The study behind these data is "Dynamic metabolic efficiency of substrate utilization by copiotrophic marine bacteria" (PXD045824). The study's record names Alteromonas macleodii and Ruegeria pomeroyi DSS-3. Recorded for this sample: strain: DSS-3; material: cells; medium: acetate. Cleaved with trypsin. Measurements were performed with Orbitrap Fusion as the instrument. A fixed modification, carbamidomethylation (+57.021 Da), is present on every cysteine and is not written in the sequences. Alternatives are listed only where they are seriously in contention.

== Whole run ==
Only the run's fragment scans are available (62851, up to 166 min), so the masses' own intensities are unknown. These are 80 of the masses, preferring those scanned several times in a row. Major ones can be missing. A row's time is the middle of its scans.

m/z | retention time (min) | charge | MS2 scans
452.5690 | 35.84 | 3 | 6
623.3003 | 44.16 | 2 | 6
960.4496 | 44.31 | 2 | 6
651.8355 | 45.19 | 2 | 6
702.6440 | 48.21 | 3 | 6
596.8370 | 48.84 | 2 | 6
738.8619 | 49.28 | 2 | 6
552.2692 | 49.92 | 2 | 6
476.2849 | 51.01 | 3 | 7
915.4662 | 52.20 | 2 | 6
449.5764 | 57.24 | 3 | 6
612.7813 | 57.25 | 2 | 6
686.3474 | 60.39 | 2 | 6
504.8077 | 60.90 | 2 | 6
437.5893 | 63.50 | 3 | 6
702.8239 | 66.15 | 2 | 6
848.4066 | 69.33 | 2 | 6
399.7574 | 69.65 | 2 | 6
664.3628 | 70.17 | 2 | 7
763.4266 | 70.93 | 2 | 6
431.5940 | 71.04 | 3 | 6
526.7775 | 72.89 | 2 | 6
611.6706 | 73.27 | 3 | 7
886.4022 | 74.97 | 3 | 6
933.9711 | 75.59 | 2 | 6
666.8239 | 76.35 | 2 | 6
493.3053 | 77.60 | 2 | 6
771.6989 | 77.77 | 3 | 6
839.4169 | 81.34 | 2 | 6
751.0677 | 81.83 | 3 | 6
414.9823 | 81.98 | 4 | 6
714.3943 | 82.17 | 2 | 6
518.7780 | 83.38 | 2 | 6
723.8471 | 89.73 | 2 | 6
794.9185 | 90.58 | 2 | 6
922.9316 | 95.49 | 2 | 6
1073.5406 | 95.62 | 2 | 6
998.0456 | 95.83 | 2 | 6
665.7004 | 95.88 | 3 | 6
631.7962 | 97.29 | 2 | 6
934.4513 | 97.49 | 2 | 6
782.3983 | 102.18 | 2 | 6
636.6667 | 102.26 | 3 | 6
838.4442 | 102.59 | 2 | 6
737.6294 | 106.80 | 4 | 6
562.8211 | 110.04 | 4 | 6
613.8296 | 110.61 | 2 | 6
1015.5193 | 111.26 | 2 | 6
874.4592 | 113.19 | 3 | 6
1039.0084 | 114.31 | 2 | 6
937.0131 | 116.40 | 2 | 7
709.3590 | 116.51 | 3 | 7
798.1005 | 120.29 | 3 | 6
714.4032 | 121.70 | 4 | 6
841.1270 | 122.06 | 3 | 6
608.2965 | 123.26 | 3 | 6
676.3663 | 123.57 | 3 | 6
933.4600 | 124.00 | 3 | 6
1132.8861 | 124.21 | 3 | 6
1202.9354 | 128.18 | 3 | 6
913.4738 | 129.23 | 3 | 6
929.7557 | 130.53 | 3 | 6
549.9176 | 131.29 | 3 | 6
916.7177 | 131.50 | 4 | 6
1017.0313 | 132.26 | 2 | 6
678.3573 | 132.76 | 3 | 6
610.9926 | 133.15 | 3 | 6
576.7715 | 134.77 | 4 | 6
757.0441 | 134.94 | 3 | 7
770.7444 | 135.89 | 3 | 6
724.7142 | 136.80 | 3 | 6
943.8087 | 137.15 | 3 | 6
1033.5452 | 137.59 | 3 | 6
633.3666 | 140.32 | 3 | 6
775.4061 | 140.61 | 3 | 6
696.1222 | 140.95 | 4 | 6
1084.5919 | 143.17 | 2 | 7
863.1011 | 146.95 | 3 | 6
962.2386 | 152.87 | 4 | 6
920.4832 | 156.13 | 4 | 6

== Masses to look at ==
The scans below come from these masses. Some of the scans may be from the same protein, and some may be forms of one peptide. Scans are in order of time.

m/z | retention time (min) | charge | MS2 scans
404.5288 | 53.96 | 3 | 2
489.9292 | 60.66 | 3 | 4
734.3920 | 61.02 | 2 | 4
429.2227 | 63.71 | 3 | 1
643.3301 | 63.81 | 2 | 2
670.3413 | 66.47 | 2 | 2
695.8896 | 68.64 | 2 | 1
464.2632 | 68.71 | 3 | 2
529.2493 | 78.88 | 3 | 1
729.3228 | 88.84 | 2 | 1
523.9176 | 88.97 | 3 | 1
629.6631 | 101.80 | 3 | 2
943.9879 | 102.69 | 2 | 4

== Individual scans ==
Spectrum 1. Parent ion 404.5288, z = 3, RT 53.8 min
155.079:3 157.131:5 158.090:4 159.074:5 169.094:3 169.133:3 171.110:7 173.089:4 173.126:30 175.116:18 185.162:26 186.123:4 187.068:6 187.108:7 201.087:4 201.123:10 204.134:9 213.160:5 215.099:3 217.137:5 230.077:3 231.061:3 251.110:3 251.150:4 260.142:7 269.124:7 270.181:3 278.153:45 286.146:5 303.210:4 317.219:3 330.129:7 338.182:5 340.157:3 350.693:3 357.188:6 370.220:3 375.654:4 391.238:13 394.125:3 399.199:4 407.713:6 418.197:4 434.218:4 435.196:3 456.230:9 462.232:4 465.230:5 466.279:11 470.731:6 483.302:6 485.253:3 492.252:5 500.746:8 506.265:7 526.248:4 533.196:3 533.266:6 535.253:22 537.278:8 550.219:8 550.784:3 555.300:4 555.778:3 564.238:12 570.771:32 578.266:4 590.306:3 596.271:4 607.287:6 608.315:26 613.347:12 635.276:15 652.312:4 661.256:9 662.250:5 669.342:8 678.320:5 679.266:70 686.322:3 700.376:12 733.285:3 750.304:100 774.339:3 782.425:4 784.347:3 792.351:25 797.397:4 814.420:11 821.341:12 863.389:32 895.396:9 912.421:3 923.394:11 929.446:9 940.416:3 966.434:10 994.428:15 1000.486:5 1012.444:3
Assignment: AAERYDDIMK (99%)
From: Lysine--tRNA ligase (lysS, Q5LW87)
Labelled peaks:
| m/z | ion |
|---|---|
| 260.14 | y(2)-H2O |
| 278.15 | y(2) |
| 391.24 | y(3) |
| 470.73 | y(7)^2+ |
| 506.27 | y(4) |
| 526.25 | y(8)-H2O^2+ |
| 535.25 | y(8)^2+ |
| 570.77 | y(9)^2+ |
| 784.35 | y(6) |
| 821.34 | b(7) |

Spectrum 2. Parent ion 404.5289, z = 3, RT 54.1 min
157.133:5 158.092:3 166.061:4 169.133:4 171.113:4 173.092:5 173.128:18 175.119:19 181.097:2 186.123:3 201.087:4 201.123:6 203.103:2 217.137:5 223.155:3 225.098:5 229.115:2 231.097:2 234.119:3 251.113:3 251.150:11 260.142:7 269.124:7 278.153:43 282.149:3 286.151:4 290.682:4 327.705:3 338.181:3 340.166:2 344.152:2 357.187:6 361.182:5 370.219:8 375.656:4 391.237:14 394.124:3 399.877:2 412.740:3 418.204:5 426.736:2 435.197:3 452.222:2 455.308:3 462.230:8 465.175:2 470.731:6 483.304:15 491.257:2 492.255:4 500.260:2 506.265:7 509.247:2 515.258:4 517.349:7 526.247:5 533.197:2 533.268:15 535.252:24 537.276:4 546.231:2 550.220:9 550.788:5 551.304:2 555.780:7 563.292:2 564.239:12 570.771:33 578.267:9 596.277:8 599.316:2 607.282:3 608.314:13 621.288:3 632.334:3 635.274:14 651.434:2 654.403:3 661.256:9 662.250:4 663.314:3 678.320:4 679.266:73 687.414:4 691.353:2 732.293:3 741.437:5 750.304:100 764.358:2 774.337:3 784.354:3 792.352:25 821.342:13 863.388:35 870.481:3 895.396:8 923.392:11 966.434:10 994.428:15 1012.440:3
Same precursor as scan 1 and at about the same time. The peaks in common include scan 1's b(7), y(2), y(3), y(4), y(6), y(7)^2+, y(8)^2+ and y(9)^2+.
Assignment: AAERYDDIMK (99%)
From: Lysine--tRNA ligase (lysS, Q5LW87)
Labelled peaks:
| m/z | ion |
|---|---|
| 260.14 | y(2)-H2O |
| 278.15 | y(2) |
| 391.24 | y(3) |
| 470.73 | y(7)^2+ |
| 506.27 | y(4) |
| 526.25 | y(8)-H2O^2+ |
| 535.25 | y(8)^2+ |
| 570.77 | y(9)^2+ |
| 621.29 | y(5) |
| 784.35 | y(6) |
| 821.34 | b(7) |
Likely also present: IHSGGGSILPTEESHITKR/5 at m/z 404.62, with y(1) 175.12, b(2) 251.15, b(3) 338.18, b(5) 452.22, b(6) 509.25, y(4) 517.35, b(7) 596.28, y(5) 654.40, y(6) 741.44, y(7) 870.48

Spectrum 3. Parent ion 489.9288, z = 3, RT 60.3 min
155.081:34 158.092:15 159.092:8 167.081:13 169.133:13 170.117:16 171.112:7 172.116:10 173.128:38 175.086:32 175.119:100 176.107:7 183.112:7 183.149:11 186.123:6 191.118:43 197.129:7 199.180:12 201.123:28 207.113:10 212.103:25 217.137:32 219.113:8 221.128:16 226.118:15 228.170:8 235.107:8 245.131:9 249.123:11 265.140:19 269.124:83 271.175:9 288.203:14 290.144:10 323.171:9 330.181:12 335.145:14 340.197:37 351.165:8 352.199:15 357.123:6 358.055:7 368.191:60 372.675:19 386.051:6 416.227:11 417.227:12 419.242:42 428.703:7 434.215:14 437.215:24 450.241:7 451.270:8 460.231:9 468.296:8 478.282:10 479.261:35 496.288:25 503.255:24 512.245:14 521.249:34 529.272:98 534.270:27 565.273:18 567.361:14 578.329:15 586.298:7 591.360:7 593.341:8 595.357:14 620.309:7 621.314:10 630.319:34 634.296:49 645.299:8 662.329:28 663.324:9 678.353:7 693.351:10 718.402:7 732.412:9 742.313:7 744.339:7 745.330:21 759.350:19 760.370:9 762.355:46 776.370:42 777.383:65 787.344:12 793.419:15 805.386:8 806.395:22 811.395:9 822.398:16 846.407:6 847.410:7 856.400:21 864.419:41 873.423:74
Assignment: KVPGNVPNQDMLR (99%)
From: Lysine--tRNA ligase (lysS, Q5LW87)
Labelled peaks:
| m/z | ion |
|---|---|
| 158.09 | y(1)-NH3 |
| 175.12 | y(1) |
| 183.11 | b(4)-NH3^2+ |
| 228.17 | b(2) |
| 269.12 | int PGN |
| 271.18 | y(2)-NH3 |
| 288.20 | y(2) |
| 368.19 | int VPGN |
| 419.24 | y(3) |
| 428.70 | y(7)-NH3^2+ |
| 437.22 | y(7)^2+ |
| 468.30 | a(5) |
| 479.26 | b(5)-NH3 |
| 496.29 | b(5) |
| 534.27 | y(4) |
| 567.36 | a(6) |
| 578.33 | b(6)-NH3 |
| 595.36 | b(6) |
| 645.30 | y(5)-NH3 |
| 662.33 | y(5) |
| 759.35 | y(6)-NH3 |
| 776.37 | y(6) |
| 856.40 | y(7)-NH3 |
| 873.42 | y(7) |

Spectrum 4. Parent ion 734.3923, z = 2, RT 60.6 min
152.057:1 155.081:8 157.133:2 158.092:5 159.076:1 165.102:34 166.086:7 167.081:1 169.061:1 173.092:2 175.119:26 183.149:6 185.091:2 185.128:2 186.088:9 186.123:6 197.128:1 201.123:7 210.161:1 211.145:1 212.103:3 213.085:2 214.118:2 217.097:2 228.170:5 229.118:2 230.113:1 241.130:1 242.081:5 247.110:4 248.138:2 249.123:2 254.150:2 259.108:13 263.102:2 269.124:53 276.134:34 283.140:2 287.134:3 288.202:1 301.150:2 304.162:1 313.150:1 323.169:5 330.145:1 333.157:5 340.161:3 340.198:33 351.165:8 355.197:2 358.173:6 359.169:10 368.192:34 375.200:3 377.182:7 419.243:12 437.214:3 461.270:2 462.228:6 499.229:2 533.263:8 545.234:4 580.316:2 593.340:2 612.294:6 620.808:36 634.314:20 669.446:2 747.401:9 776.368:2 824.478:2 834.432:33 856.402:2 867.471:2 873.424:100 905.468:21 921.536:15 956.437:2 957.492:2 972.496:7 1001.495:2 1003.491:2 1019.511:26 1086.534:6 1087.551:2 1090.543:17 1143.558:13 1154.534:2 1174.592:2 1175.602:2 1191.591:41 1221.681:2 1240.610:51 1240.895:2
The same neutral mass as scan 3, at another charge and at about the same time. Recurring here: scan 3's b(2), y(1), y(2), y(3), y(6), y(7) and y(7)^2+.
Assignment: KVPGNVPNQDMLR (99%)
From: Lysine--tRNA ligase (lysS, Q5LW87)
Labelled peaks:
| m/z | ion |
|---|---|
| 158.09 | y(1)-NH3 |
| 175.12 | y(1) |
| 210.16 | b(2)-H2O |
| 211.15 | b(2)-NH3 |
| 228.17 | b(2) |
| 254.15 | int VPG |
| 269.12 | int PGN |
| 288.20 | y(2) |
| 340.16 | int PNQ |
| 368.19 | int VPGN |
| 419.24 | y(3) |
| 437.21 | y(7)^2+ |
| 612.29 | y(11)-NH3^2+ |
| 620.81 | y(11)^2+ |
| 776.37 | y(6) |
| 856.40 | y(7)-NH3 |
| 873.42 | y(7) |
| 972.50 | y(8) |
| 1086.53 | y(9) |
| 1143.56 | y(10) |
| 1240.61 | y(11) |
Likely also present: FQTANASLTASAER/2 at m/z 733.86, with b(2) 276.13, y(2) 304.16, y(3) 375.20, b(3) 377.18, y(4) 462.23, y(6) 634.31, y(7) 747.40, y(8) 834.43, y(9) 905.47, y(10) 1019.51, y(11) 1090.54, y(12) 1191.59

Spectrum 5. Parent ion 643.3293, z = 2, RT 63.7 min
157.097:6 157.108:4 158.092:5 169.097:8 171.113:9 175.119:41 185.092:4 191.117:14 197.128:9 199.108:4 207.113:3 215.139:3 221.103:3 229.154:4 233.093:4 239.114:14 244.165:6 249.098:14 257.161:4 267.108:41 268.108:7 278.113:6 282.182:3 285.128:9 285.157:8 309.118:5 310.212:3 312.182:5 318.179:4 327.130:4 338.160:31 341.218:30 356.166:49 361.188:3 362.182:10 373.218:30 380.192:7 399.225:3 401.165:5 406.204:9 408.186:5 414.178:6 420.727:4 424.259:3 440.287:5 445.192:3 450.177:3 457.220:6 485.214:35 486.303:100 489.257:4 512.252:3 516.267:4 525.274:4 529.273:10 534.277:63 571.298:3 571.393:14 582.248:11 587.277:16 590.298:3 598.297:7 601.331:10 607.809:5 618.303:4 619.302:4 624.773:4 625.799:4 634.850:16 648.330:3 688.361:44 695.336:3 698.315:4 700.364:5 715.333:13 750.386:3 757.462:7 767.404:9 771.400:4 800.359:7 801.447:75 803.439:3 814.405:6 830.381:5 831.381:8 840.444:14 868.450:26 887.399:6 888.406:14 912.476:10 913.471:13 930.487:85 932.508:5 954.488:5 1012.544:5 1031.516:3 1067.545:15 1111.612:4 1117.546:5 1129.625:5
Assignment: AFHEISDIPTR (99%)
From: Lysine--tRNA ligase (lysS, Q5LW87)
Labelled peaks:
| m/z | ion |
|---|---|
| 157.11 | y(1)-H2O |
| 158.09 | y(1)-NH3 |
| 171.11 | int PT-CO |
| 175.12 | y(1) |
| 191.12 | a(2) |
| 199.11 | int PT |
| 239.11 | int HE-CO |
| 249.10 | int HE-H2O |
| 267.11 | int HE |
| 338.16 | b(3)-H2O |
| 362.18 | int HEI-H2O |
| 373.22 | y(3) |
| 380.19 | int HEI |
| 414.18 | int FHE |
| 445.19 | int EISD |
| 457.22 | b(8)^2+ |
| 485.21 | b(4) |
| 486.30 | y(4) |
| 525.27 | y(9)-H2O^2+ |
| 534.28 | y(9)^2+ |
| 598.30 | b(5) |
| 601.33 | y(5) |
| 607.81 | y(10)^2+ |
| 688.36 | y(6) |
| 800.36 | b(7) |
| 801.45 | y(7) |
| 912.48 | y(8)-H2O |
| 930.49 | y(8) |
| 1067.55 | y(9) |

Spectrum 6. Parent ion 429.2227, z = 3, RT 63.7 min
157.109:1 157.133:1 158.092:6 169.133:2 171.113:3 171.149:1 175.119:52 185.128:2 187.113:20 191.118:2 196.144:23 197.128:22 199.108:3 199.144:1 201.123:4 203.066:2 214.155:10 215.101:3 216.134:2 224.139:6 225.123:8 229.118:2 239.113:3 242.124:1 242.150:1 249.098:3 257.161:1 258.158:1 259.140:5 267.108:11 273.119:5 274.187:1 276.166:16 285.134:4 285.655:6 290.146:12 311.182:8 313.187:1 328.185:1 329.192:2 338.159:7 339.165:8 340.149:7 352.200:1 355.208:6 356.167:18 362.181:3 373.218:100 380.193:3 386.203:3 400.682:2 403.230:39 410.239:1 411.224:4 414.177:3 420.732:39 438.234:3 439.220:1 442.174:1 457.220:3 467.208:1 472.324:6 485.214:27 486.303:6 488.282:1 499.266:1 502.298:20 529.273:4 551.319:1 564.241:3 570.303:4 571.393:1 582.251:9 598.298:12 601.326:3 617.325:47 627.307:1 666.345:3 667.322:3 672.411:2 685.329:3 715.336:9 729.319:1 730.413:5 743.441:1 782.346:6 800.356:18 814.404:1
The same neutral mass as scan 5, in a different charge state and at about the same time. Shared peaks include that scan's b(4), b(5), b(7), b(8)^2+, y(1), y(3), y(4) and y(5).
Assignment: AFHEISDIPTR (99%)
From: Lysine--tRNA ligase (lysS, Q5LW87)
Labelled peaks:
| m/z | ion |
|---|---|
| 157.11 | y(1)-H2O |
| 158.09 | y(1)-NH3 |
| 171.11 | int PT-CO |
| 175.12 | y(1) |
| 187.11 | y(3)^2+ |
| 191.12 | a(2) |
| 199.11 | int PT |
| 201.12 | int IS |
| 203.07 | int SD |
| 229.12 | int DI |
| 239.11 | int HE-CO |
| 249.10 | int HE-H2O |
| 258.16 | y(2)-H2O |
| 259.14 | y(2)-NH3 |
| 267.11 | int HE |
| 276.17 | y(2) |
| 285.13 | int FH |
| 338.16 | b(3)-H2O |
| 355.21 | y(3)-H2O |
| 356.17 | b(3) |
| 362.18 | int HEI-H2O |
| 373.22 | y(3) |
| 380.19 | int HEI |
| 400.68 | b(7)^2+ |
| 414.18 | int FHE |
| 457.22 | b(8)^2+ |
| 467.21 | b(4)-H2O |
| 485.21 | b(4) |
| 486.30 | y(4) |
| 570.30 | a(5) |
| 598.30 | b(5) |
| 601.33 | y(5) |
| 667.32 | b(6)-H2O |
| 685.33 | b(6) |
| 782.35 | b(7)-H2O |
| 800.36 | b(7) |

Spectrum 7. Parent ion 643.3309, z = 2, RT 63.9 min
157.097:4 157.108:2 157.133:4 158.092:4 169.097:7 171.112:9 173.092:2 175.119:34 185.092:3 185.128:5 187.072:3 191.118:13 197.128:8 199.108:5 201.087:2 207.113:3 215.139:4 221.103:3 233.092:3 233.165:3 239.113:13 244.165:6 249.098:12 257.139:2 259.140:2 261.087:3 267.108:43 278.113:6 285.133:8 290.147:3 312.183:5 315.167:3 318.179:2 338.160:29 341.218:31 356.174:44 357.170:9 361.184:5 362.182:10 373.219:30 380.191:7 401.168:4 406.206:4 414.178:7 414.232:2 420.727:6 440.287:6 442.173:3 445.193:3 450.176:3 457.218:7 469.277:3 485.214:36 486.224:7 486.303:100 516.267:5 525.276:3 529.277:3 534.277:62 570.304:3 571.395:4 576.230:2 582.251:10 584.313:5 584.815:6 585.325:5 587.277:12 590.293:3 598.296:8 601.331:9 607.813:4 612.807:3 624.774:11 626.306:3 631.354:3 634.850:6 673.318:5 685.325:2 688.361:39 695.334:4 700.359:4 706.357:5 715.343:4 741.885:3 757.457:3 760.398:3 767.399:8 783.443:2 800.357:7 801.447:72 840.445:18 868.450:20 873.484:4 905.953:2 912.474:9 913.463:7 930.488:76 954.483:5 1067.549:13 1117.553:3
Same neutral mass as scan 6, in a different charge state and at about the same time. The peaks in common include scan 6's b(5), b(6), b(7), b(8)^2+, y(1), y(3), y(4) and y(5).
Assignment: AFHEISDIPTR (99%)
From: Lysine--tRNA ligase (lysS, Q5LW87)
Labelled peaks:
| m/z | ion |
|---|---|
| 157.11 | y(1)-H2O |
| 158.09 | y(1)-NH3 |
| 171.11 | int PT-CO |
| 175.12 | y(1) |
| 191.12 | a(2) |
| 199.11 | int PT |
| 239.11 | int HE-CO |
| 249.10 | int HE-H2O |
| 257.14 | int FH-CO |
| 259.14 | y(2)-NH3 |
| 267.11 | int HE |
| 285.13 | int FH |
| 338.16 | b(3)-H2O |
| 356.17 | b(3) |
| 362.18 | int HEI-H2O |
| 373.22 | y(3) |
| 380.19 | int HEI |
| 414.18 | int FHE |
| 445.19 | int EISD |
| 457.22 | b(8)^2+ |
| 469.28 | y(4)-NH3 |
| 485.21 | b(4) |
| 486.30 | y(4) |
| 525.28 | y(9)-H2O^2+ |
| 534.28 | y(9)^2+ |
| 570.30 | a(5) |
| 598.30 | b(5) |
| 601.33 | y(5) |
| 607.81 | y(10)^2+ |
| 685.33 | b(6) |
| 688.36 | y(6) |
| 783.44 | y(7)-H2O |
| 800.36 | b(7) |
| 801.45 | y(7) |
| 912.47 | y(8)-H2O |
| 913.46 | y(8)-NH3 |
| 930.49 | y(8) |
| 1067.55 | y(9) |
Likely also present: SVQVLEGAQVTR/2 at m/z 643.86, with b(3) 315.17, b(4) 414.23, y(6) 631.35, y(7) 760.40

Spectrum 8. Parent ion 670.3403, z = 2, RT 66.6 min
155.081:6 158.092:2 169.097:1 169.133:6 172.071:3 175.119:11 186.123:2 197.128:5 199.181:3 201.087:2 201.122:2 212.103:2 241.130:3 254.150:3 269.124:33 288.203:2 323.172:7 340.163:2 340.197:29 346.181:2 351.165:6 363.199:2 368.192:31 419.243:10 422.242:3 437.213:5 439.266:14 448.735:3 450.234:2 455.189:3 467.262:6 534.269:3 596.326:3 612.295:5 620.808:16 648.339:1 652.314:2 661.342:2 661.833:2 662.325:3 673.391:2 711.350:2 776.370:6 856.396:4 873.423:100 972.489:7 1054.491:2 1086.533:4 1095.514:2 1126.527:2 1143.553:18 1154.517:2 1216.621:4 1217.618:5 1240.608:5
Compared with scan 3, this peptide measures about 128.10 Da lighter. Shared peaks include scan 3's y(1), y(2), y(3), y(4), y(5), y(6), y(7) and y(7)^2+. Moved by the same mass: scan 3's b(5) to 368.19 (b(4) here), b(6) to 467.26 (b(5) here).
Assignment: VPGNVPNQDMLR (99%)
From: Lysine--tRNA ligase (lysS, Q5LW87)
Labelled peaks:
| m/z | ion |
|---|---|
| 155.08 | int PG |
| 158.09 | y(1)-NH3 |
| 169.13 | a(2) |
| 172.07 | int GN |
| 175.12 | y(1) |
| 197.13 | b(2) |
| 212.10 | int PN |
| 254.15 | b(3) |
| 269.12 | int PGN |
| 288.20 | y(2) |
| 340.16 | int PNQ |
| 340.20 | a(4) |
| 351.17 | b(4)-NH3 |
| 368.19 | b(4) |
| 419.24 | y(3) |
| 437.21 | y(7)^2+ |
| 439.27 | a(5) |
| 450.23 | b(5)-NH3 |
| 455.19 | int PNQD |
| 467.26 | b(5) |
| 534.27 | y(4) |
| 612.30 | y(11)-NH3^2+ |
| 620.81 | y(11)^2+ |
| 661.34 | precursor-H2O^2+ |
| 661.83 | precursor-NH3^2+ |
| 662.33 | y(5) |
| 776.37 | y(6) |
| 856.40 | y(7)-NH3 |
| 873.42 | y(7) |
| 972.49 | y(8) |
| 1086.53 | y(9) |
| 1126.53 | y(10)-NH3 |
| 1143.55 | y(10) |
| 1240.61 | y(11) |

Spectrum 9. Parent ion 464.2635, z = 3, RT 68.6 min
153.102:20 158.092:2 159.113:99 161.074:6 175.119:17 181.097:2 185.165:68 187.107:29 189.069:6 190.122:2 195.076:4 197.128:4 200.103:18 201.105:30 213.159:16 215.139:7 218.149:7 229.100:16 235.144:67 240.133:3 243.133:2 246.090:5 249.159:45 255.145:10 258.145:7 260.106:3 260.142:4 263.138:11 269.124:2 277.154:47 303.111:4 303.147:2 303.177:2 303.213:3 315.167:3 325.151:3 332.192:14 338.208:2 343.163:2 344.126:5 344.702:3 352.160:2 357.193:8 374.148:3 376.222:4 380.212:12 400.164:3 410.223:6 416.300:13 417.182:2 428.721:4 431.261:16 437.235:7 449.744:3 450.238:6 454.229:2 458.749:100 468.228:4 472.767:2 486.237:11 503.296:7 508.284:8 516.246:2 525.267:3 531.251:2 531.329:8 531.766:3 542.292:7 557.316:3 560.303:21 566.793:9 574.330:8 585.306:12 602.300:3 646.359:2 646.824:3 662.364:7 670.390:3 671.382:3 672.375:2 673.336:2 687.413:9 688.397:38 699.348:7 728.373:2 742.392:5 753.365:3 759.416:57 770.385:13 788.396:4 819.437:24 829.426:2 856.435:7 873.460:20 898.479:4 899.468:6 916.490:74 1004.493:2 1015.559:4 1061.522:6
Assignment: VLYVPMKEVNAK (99%)
From: Lysine--tRNA ligase (lysS, Q5LW87)
Labelled peaks:
| m/z | ion |
|---|---|
| 185.17 | a(2) |
| 213.16 | b(2) |
| 218.15 | y(2) |
| 315.17 | y(3)-NH3 |
| 325.15 | int EVN-H2O |
| 332.19 | y(3) |
| 343.16 | int EVN |
| 344.70 | y(6)^2+ |
| 357.19 | int PMK |
| 376.22 | b(3) |
| 410.22 | y(7)^2+ |
| 431.26 | y(4) |
| 449.74 | y(8)-H2O^2+ |
| 450.24 | y(8)-NH3^2+ |
| 458.75 | y(8)^2+ |
| 486.24 | int PMKE |
| 508.28 | y(9)^2+ |
| 542.29 | y(5)-H2O |
| 560.30 | y(5) |
| 585.31 | int PMKEV |
| 646.36 | y(11)^2+ |
| 670.39 | y(6)-H2O |
| 688.40 | y(6) |
| 699.35 | int PMKEVN |
| 819.44 | y(7) |
| 898.48 | y(8)-H2O |
| 899.47 | y(8)-NH3 |
| 916.49 | y(8) |
| 1015.56 | y(9) |
Likely also present: SVAAGMNPMDLKR/3 at m/z 463.90, with y(1) 175.12, b(2) 187.11, b(3) 258.15, y(2) 303.21, y(3) 416.30, y(5) 662.36, y(6) 759.42, y(7) 873.46, y(8) 1004.49, y(9) 1061.52

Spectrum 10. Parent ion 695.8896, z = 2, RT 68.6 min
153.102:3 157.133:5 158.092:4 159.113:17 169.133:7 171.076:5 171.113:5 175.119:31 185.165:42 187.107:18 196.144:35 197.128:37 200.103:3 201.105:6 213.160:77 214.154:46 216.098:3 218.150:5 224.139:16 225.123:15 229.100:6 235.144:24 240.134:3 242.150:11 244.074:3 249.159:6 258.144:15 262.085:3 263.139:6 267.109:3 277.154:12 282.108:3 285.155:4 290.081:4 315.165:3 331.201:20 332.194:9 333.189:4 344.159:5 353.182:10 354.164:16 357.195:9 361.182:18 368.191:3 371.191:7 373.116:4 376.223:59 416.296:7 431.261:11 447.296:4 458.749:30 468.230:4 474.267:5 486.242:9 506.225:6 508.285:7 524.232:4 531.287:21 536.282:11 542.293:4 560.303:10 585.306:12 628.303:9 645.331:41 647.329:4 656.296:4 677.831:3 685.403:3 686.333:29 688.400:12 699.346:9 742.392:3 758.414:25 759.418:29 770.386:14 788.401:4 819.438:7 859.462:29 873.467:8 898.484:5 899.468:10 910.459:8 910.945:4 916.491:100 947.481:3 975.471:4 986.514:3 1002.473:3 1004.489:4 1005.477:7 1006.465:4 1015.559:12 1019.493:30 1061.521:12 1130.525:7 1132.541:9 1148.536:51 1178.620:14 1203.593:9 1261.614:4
The same neutral mass as scan 9, in a different charge state and at about the same time. The peaks in common include scan 9's y(4), y(5), y(6), y(7), y(8), y(8)^2+, y(9) and y(9)^2+.
Assignment: VLYVPMKEVNAK (99%)
From: Lysine--tRNA ligase (lysS, Q5LW87)
Labelled peaks:
| m/z | ion |
|---|---|
| 185.17 | a(2) |
| 213.16 | b(2) |
| 218.15 | y(2) |
| 285.16 | int VNA |
| 315.17 | y(3)-NH3 |
| 332.19 | y(3) |
| 357.20 | int PMK |
| 376.22 | b(3) |
| 431.26 | y(4) |
| 458.75 | y(8)^2+ |
| 508.29 | y(9)^2+ |
| 542.29 | y(5)-H2O |
| 560.30 | y(5) |
| 585.31 | int PMKEV |
| 688.40 | y(6) |
| 699.35 | int PMKEVN |
| 819.44 | y(7) |
| 898.48 | y(8)-H2O |
| 899.47 | y(8)-NH3 |
| 916.49 | y(8) |
| 1015.56 | y(9) |
| 1178.62 | y(10) |
Likely also present: SVAAGMNPMDLKR/2 at m/z 695.35, with y(1) 175.12, b(2) 187.11, b(3) 258.14, y(3) 416.30, y(6) 759.42, y(9) 1061.52, y(11) 1203.59

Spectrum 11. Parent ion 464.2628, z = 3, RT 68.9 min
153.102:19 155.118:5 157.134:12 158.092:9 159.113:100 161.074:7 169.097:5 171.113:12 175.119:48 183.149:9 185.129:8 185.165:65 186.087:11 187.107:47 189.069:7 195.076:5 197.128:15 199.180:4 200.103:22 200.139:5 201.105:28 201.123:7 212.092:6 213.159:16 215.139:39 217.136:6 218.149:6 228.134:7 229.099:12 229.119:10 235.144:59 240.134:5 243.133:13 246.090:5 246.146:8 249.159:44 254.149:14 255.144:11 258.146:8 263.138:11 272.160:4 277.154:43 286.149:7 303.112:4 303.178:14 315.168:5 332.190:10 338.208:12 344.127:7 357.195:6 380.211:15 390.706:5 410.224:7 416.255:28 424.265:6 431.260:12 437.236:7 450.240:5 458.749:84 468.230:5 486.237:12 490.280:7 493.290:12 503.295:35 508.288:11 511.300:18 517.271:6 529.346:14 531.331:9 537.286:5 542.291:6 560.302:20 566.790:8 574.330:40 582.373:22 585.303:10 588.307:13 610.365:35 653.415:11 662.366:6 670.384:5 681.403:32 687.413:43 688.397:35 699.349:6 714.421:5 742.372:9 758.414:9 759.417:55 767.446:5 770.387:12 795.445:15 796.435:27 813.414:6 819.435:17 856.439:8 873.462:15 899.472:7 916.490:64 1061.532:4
Same neutral mass as scan 10, in a different charge state and at about the same time. Shared peaks include that scan's y(2), y(3), y(4), y(5), y(6), y(7), y(8) and y(8)^2+.
Assignment: VLYVPMKEVNAK (99%)
From: Lysine--tRNA ligase (lysS, Q5LW87)
Labelled peaks:
| m/z | ion |
|---|---|
| 185.17 | a(2) |
| 200.14 | y(2)-H2O |
| 201.12 | y(2)-NH3 |
| 213.16 | b(2) |
| 218.15 | y(2) |
| 315.17 | y(3)-NH3 |
| 332.19 | y(3) |
| 357.20 | int PMK |
| 410.22 | y(7)^2+ |
| 431.26 | y(4) |
| 450.24 | y(8)-NH3^2+ |
| 458.75 | y(8)^2+ |
| 486.24 | int PMKE |
| 542.29 | y(5)-H2O |
| 560.30 | y(5) |
| 585.30 | int PMKEV |
| 670.38 | y(6)-H2O |
| 688.40 | y(6) |
| 699.35 | int PMKEVN |
| 819.44 | y(7) |
| 916.49 | y(8) |
Likely also present: RPAVSVANL/2 at m/z 463.77, with y(2) 246.15, b(4) 424.27, b(5) 511.30, b(6) 610.37, b(7) 681.40, b(8) 795.45

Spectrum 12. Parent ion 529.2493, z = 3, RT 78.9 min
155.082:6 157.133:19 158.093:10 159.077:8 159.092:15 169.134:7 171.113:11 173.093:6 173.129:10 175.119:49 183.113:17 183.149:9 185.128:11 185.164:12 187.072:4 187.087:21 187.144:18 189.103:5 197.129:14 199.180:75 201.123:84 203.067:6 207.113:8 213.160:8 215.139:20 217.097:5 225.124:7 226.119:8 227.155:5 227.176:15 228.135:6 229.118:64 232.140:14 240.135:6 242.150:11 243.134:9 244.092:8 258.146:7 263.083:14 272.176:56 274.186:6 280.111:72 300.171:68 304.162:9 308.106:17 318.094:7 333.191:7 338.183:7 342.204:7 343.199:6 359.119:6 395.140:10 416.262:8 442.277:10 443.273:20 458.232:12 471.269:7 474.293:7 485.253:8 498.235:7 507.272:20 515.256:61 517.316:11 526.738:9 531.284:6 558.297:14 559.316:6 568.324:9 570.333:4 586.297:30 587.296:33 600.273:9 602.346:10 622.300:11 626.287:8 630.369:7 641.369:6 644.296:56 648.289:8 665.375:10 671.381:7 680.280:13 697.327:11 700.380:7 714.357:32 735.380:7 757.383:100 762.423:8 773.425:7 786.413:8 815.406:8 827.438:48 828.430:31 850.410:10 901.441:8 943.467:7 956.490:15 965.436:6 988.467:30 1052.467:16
Assignment: LICFSDDLDGM[Oxidation]RK (90%)
From: Lysine--tRNA ligase (lysS, Q5LW87)
Labelled peaks:
| m/z | ion |
|---|---|
| 199.18 | a(2) |
| 227.18 | b(2) |
| 443.27 | y(4)-CH4SO |
| 507.27 | y(4) |
| 526.74 | y(9)^2+ |
| 558.30 | y(5)-CH4SO |
| 600.27 | y(10)^2+ |
| 622.30 | y(5) |
| 671.38 | y(6)-CH4SO |
| 735.38 | y(6) |
| 786.41 | y(7)-CH4SO |
| 850.41 | y(7) |
| 901.44 | y(8)-CH4SO |
| 965.44 | y(8) |
| 988.47 | y(9)-CH4SO |
| 1052.47 | y(9) |
Likely also present: VELQTFYR/2 at m/z 528.28, with y(1) 175.12, b(2) 229.12, y(2) 338.18, b(3) 342.20, y(3) 485.25, y(4) 586.30, y(5) 714.36, y(6) 827.44, y(7) 956.49

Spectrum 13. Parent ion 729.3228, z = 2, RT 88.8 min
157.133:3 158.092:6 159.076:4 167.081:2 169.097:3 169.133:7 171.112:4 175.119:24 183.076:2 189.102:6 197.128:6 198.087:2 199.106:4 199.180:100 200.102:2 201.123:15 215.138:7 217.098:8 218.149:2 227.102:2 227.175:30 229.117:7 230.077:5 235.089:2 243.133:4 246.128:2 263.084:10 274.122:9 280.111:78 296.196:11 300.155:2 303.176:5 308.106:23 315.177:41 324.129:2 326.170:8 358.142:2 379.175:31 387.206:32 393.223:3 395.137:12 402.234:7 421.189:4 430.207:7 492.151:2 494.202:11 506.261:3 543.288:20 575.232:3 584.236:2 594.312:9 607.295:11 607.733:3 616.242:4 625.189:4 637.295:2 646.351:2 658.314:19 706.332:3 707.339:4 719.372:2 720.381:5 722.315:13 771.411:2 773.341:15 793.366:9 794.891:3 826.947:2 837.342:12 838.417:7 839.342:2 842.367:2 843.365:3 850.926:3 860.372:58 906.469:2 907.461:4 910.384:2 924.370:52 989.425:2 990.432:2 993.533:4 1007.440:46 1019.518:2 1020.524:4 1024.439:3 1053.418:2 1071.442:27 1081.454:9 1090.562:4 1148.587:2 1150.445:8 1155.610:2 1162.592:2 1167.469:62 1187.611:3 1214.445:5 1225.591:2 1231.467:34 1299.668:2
Against scan 12, the neutral mass is about 128.10 Da lighter. Recurring here: scan 12's b(2). Shifted by that mass: scan 12's y(4) to 379.18 (y(3) here), y(5) to 494.20 (y(4) here), y(6) to 607.30 (y(5) here), y(7) to 722.32 (y(6) here), y(8) to 837.34 (y(7) here).
Assignment: LICFSDDLDGM[Oxidation]R (99%)
From: Lysine--tRNA ligase (lysS, Q5LW87)
Labelled peaks:
| m/z | ion |
|---|---|
| 158.09 | y(1)-NH3 |
| 175.12 | y(1) |
| 199.18 | a(2) |
| 227.18 | b(2) |
| 315.18 | y(3)-CH4SO |
| 379.18 | y(3) |
| 387.21 | b(3) |
| 395.14 | int CFS |
| 421.19 | int ICF |
| 430.21 | y(4)-CH4SO |
| 494.20 | y(4) |
| 543.29 | y(5)-CH4SO |
| 584.24 | y(10)-CH4SO^2+ |
| 607.30 | y(5) |
| 607.73 | y(10)-NH3^2+ |
| 616.24 | y(10)^2+ |
| 658.31 | y(6)-CH4SO |
| 722.32 | y(6) |
| 773.34 | y(7)-CH4SO |
| 837.34 | y(7) |
| 860.37 | y(8)-CH4SO |
| 924.37 | y(8) |
| 1007.44 | y(9)-CH4SO |
| 1053.42 | y(9)-H2O |
| 1071.44 | y(9) |
| 1167.47 | y(10)-CH4SO |
| 1214.45 | y(10)-NH3 |
| 1231.47 | y(10) |
Likely also present: DIFGGGASDEDFAR/2 at m/z 728.82, with b(2) 229.12, y(3) 393.22, y(5) 637.30, y(8) 910.38, y(10) 1024.44, y(11) 1081.45

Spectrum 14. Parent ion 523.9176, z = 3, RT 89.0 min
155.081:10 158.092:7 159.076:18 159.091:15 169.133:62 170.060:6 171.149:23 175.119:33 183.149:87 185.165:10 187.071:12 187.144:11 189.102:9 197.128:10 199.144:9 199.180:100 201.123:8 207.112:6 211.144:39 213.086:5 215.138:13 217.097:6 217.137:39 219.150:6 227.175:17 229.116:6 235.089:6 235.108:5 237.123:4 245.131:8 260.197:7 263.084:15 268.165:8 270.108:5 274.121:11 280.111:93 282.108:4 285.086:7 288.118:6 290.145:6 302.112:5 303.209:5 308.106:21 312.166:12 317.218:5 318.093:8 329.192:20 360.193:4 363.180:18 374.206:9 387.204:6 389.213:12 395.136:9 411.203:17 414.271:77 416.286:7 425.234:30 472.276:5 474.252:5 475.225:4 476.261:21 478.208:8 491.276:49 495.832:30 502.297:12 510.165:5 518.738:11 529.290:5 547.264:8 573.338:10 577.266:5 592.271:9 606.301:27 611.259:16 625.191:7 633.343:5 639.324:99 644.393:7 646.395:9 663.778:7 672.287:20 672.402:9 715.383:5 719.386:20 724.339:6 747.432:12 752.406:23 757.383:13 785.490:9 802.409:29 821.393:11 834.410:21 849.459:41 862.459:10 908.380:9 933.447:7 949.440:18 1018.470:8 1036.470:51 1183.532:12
Compared with scan 12, this peptide measures about 16.00 Da lighter. Recurring here: that scan's b(2). Moved by the same mass: scan 12's y(4) to 491.28, y(5) to 606.30, y(6) to 719.39, y(7) to 834.41, y(8) to 949.44.
Assignment: LICFSDDLDGMRK (99%)
From: Lysine--tRNA ligase (lysS, Q5LW87)
Labelled peaks:
| m/z | ion |
|---|---|
| 199.18 | a(2) |
| 227.18 | b(2) |
| 303.21 | y(2) |
| 318.09 | int SDD |
| 360.19 | y(6)^2+ |
| 387.20 | b(3) |
| 395.14 | int CFS |
| 474.25 | y(4)-NH3 |
| 475.23 | y(8)^2+ |
| 491.28 | y(4) |
| 510.17 | int CFSD |
| 518.74 | y(9)^2+ |
| 592.27 | y(10)^2+ |
| 606.30 | y(5) |
| 663.78 | y(11)-NH3^2+ |
| 672.29 | y(11)^2+ |
| 719.39 | y(6) |
| 834.41 | y(7) |
| 949.44 | y(8) |
| 1018.47 | y(9)-H2O |
| 1036.47 | y(9) |
| 1183.53 | y(10) |
Likely also present: LMSWDPGLK/2 at m/z 523.77, with b(2) 245.13, y(2) 260.20, y(3) 317.22, y(4) 414.27, y(7) 802.41, y(8) 933.45

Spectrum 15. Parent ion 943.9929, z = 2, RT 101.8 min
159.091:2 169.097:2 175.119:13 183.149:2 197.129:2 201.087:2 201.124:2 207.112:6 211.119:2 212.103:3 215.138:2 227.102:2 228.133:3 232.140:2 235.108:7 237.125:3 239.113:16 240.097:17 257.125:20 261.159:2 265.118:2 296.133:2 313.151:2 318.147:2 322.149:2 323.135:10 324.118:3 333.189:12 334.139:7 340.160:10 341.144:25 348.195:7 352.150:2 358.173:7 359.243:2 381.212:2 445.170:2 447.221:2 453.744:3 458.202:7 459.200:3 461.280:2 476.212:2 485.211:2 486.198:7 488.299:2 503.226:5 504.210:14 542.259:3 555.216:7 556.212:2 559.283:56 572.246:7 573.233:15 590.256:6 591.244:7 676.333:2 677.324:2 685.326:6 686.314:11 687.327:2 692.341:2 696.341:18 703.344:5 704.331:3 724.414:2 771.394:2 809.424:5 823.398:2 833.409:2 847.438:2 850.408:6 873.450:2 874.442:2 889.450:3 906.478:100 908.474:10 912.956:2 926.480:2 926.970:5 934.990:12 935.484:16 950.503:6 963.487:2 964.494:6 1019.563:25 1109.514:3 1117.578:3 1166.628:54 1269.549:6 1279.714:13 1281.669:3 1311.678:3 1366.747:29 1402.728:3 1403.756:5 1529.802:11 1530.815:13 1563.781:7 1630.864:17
Assignment: QQTYSIFLPIHPETGR (99%)
From: Lysine--tRNA ligase (lysS, Q5LW87)
Labelled peaks:
| m/z | ion |
|---|---|
| 175.12 | y(1) |
| 201.12 | int SI |
| 227.10 | int PE |
| 232.14 | y(2) |
| 237.13 | int TY-CO |
| 239.11 | b(2)-H2O |
| 240.10 | b(2)-NH3 |
| 257.13 | b(2) |
| 261.16 | int IF |
| 265.12 | int TY |
| 333.19 | y(3) |
| 334.14 | int TYS-H2O |
| 340.16 | b(3)-H2O |
| 341.14 | b(3)-NH3 |
| 352.15 | int TYS |
| 358.17 | b(3) |
| 453.74 | y(8)^2+ |
| 503.23 | b(4)-H2O |
| 504.21 | b(4)-NH3 |
| 542.26 | y(5)-NH3 |
| 559.28 | y(5) |
| 590.26 | b(5)-H2O |
| 591.24 | b(5)-NH3 |
| 696.34 | y(6) |
| 703.34 | b(6)-H2O |
| 704.33 | b(6)-NH3 |
| 809.42 | y(7) |
| 850.41 | b(7)-H2O |
| 889.45 | y(8)-NH3 |
| 906.48 | y(8) |
| 934.99 | precursor-H2O^2+ |
| 935.48 | precursor-NH3^2+ |
| 963.49 | b(8)-H2O |
| 1019.56 | y(9) |
| 1166.63 | y(10) |
| 1279.71 | y(11) |
| 1311.68 | b(11)-NH3 |
| 1366.75 | y(12) |
| 1529.80 | y(13) |
| 1530.82 | y(13) M+1 |
| 1630.86 | y(14) |

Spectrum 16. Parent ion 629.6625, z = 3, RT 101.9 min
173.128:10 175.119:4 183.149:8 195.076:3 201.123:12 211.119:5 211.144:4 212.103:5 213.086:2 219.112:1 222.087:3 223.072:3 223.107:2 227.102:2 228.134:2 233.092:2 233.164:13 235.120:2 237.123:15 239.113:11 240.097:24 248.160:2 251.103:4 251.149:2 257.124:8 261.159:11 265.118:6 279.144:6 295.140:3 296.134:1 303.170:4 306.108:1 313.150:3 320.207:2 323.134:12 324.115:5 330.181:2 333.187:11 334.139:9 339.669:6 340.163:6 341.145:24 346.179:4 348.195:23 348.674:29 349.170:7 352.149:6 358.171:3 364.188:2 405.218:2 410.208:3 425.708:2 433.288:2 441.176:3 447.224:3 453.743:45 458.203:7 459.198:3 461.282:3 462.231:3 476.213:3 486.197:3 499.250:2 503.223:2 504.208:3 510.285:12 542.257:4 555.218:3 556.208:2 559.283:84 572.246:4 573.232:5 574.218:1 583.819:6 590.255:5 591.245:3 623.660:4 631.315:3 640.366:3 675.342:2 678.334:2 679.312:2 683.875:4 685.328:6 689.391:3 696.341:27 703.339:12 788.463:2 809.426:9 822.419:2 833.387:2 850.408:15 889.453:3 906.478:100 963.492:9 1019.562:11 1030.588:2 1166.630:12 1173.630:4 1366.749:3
Same neutral mass as scan 15, at another charge and at about the same time. The peaks in common include scan 15's y(5), y(6), y(7), y(8), y(8)^2+, y(9), y(10) and y(12).
Assignment: QQTYSIFLPIHPETGR (99%)
From: Lysine--tRNA ligase (lysS, Q5LW87)
Labelled peaks:
| m/z | ion |
|---|---|
| 173.13 | int SI-CO |
| 175.12 | y(1) |
| 183.15 | int LP-CO |
| 201.12 | int SI |
| 211.14 | int LP |
| 223.11 | y(4)-NH3^2+ |
| 227.10 | int PE |
| 233.09 | int YS-H2O |
| 233.16 | int IF-CO |
| 235.12 | int HP |
| 237.12 | int TY-CO |
| 239.11 | b(2)-H2O |
| 240.10 | b(2)-NH3 |
| 251.10 | int YS |
| 251.15 | int IH |
| 257.12 | b(2) |
| 261.16 | int IF |
| 265.12 | int TY |
| 333.19 | y(3) |
| 334.14 | int TYS-H2O |
| 339.67 | y(6)-H2O^2+ |
| 340.16 | b(3)-H2O |
| 341.15 | b(3)-NH3 |
| 348.67 | y(6)^2+ |
| 352.15 | int TYS |
| 358.17 | b(3) |
| 364.19 | int YSI |
| 405.22 | y(7)^2+ |
| 453.74 | y(8)^2+ |
| 462.23 | y(4) |
| 503.22 | b(4)-H2O |
| 504.21 | b(4)-NH3 |
| 510.29 | y(9)^2+ |
| 542.26 | y(5)-NH3 |
| 559.28 | y(5) |
| 583.82 | y(10)^2+ |
| 590.26 | b(5)-H2O |
| 591.25 | b(5)-NH3 |
| 623.66 | precursor-H2O^3+ |
| 640.37 | y(11)^2+ |
| 675.34 | int PIHPET |
| 678.33 | y(6)-H2O |
| 679.31 | y(6)-NH3 |
| 683.88 | y(12)^2+ |
| 696.34 | y(6) |
| 703.34 | b(6)-H2O |
| 809.43 | y(7) |
| 850.41 | b(7)-H2O |
| 889.45 | y(8)-NH3 |
| 906.48 | y(8) |
| 963.49 | b(8)-H2O |
| 1019.56 | y(9) |
| 1166.63 | y(10) |
| 1173.63 | b(10)-H2O |
| 1366.75 | y(12) |

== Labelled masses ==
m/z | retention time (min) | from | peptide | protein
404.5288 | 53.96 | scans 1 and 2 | AAERYDDIMK | lysS
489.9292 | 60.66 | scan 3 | KVPGNVPNQDMLR | lysS
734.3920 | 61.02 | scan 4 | KVPGNVPNQDMLR | lysS
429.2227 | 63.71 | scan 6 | AFHEISDIPTR | lysS
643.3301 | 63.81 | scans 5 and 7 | AFHEISDIPTR | lysS
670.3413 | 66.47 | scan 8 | VPGNVPNQDMLR | lysS
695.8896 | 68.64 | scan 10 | VLYVPMKEVNAK | lysS
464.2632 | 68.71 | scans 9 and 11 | VLYVPMKEVNAK | lysS
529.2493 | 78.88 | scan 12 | LICFSDDLDGM[Oxidation]RK | lysS
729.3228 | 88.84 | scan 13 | LICFSDDLDGM[Oxidation]R | lysS
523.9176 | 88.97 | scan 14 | LICFSDDLDGMRK | lysS
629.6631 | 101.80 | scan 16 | QQTYSIFLPIHPETGR | lysS
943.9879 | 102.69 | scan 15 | QQTYSIFLPIHPETGR | lysS

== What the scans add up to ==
- Scans 1, 2, 3, 4, 5, 6, 7, 8, 9, 10, 11, 12, 13, 14, 15 and 16: 8 peptides of Lysine--tRNA ligase (lysS, Q5LW87). These scans cover residues 89-124, 184-193 and 204-231 of its 548 residues.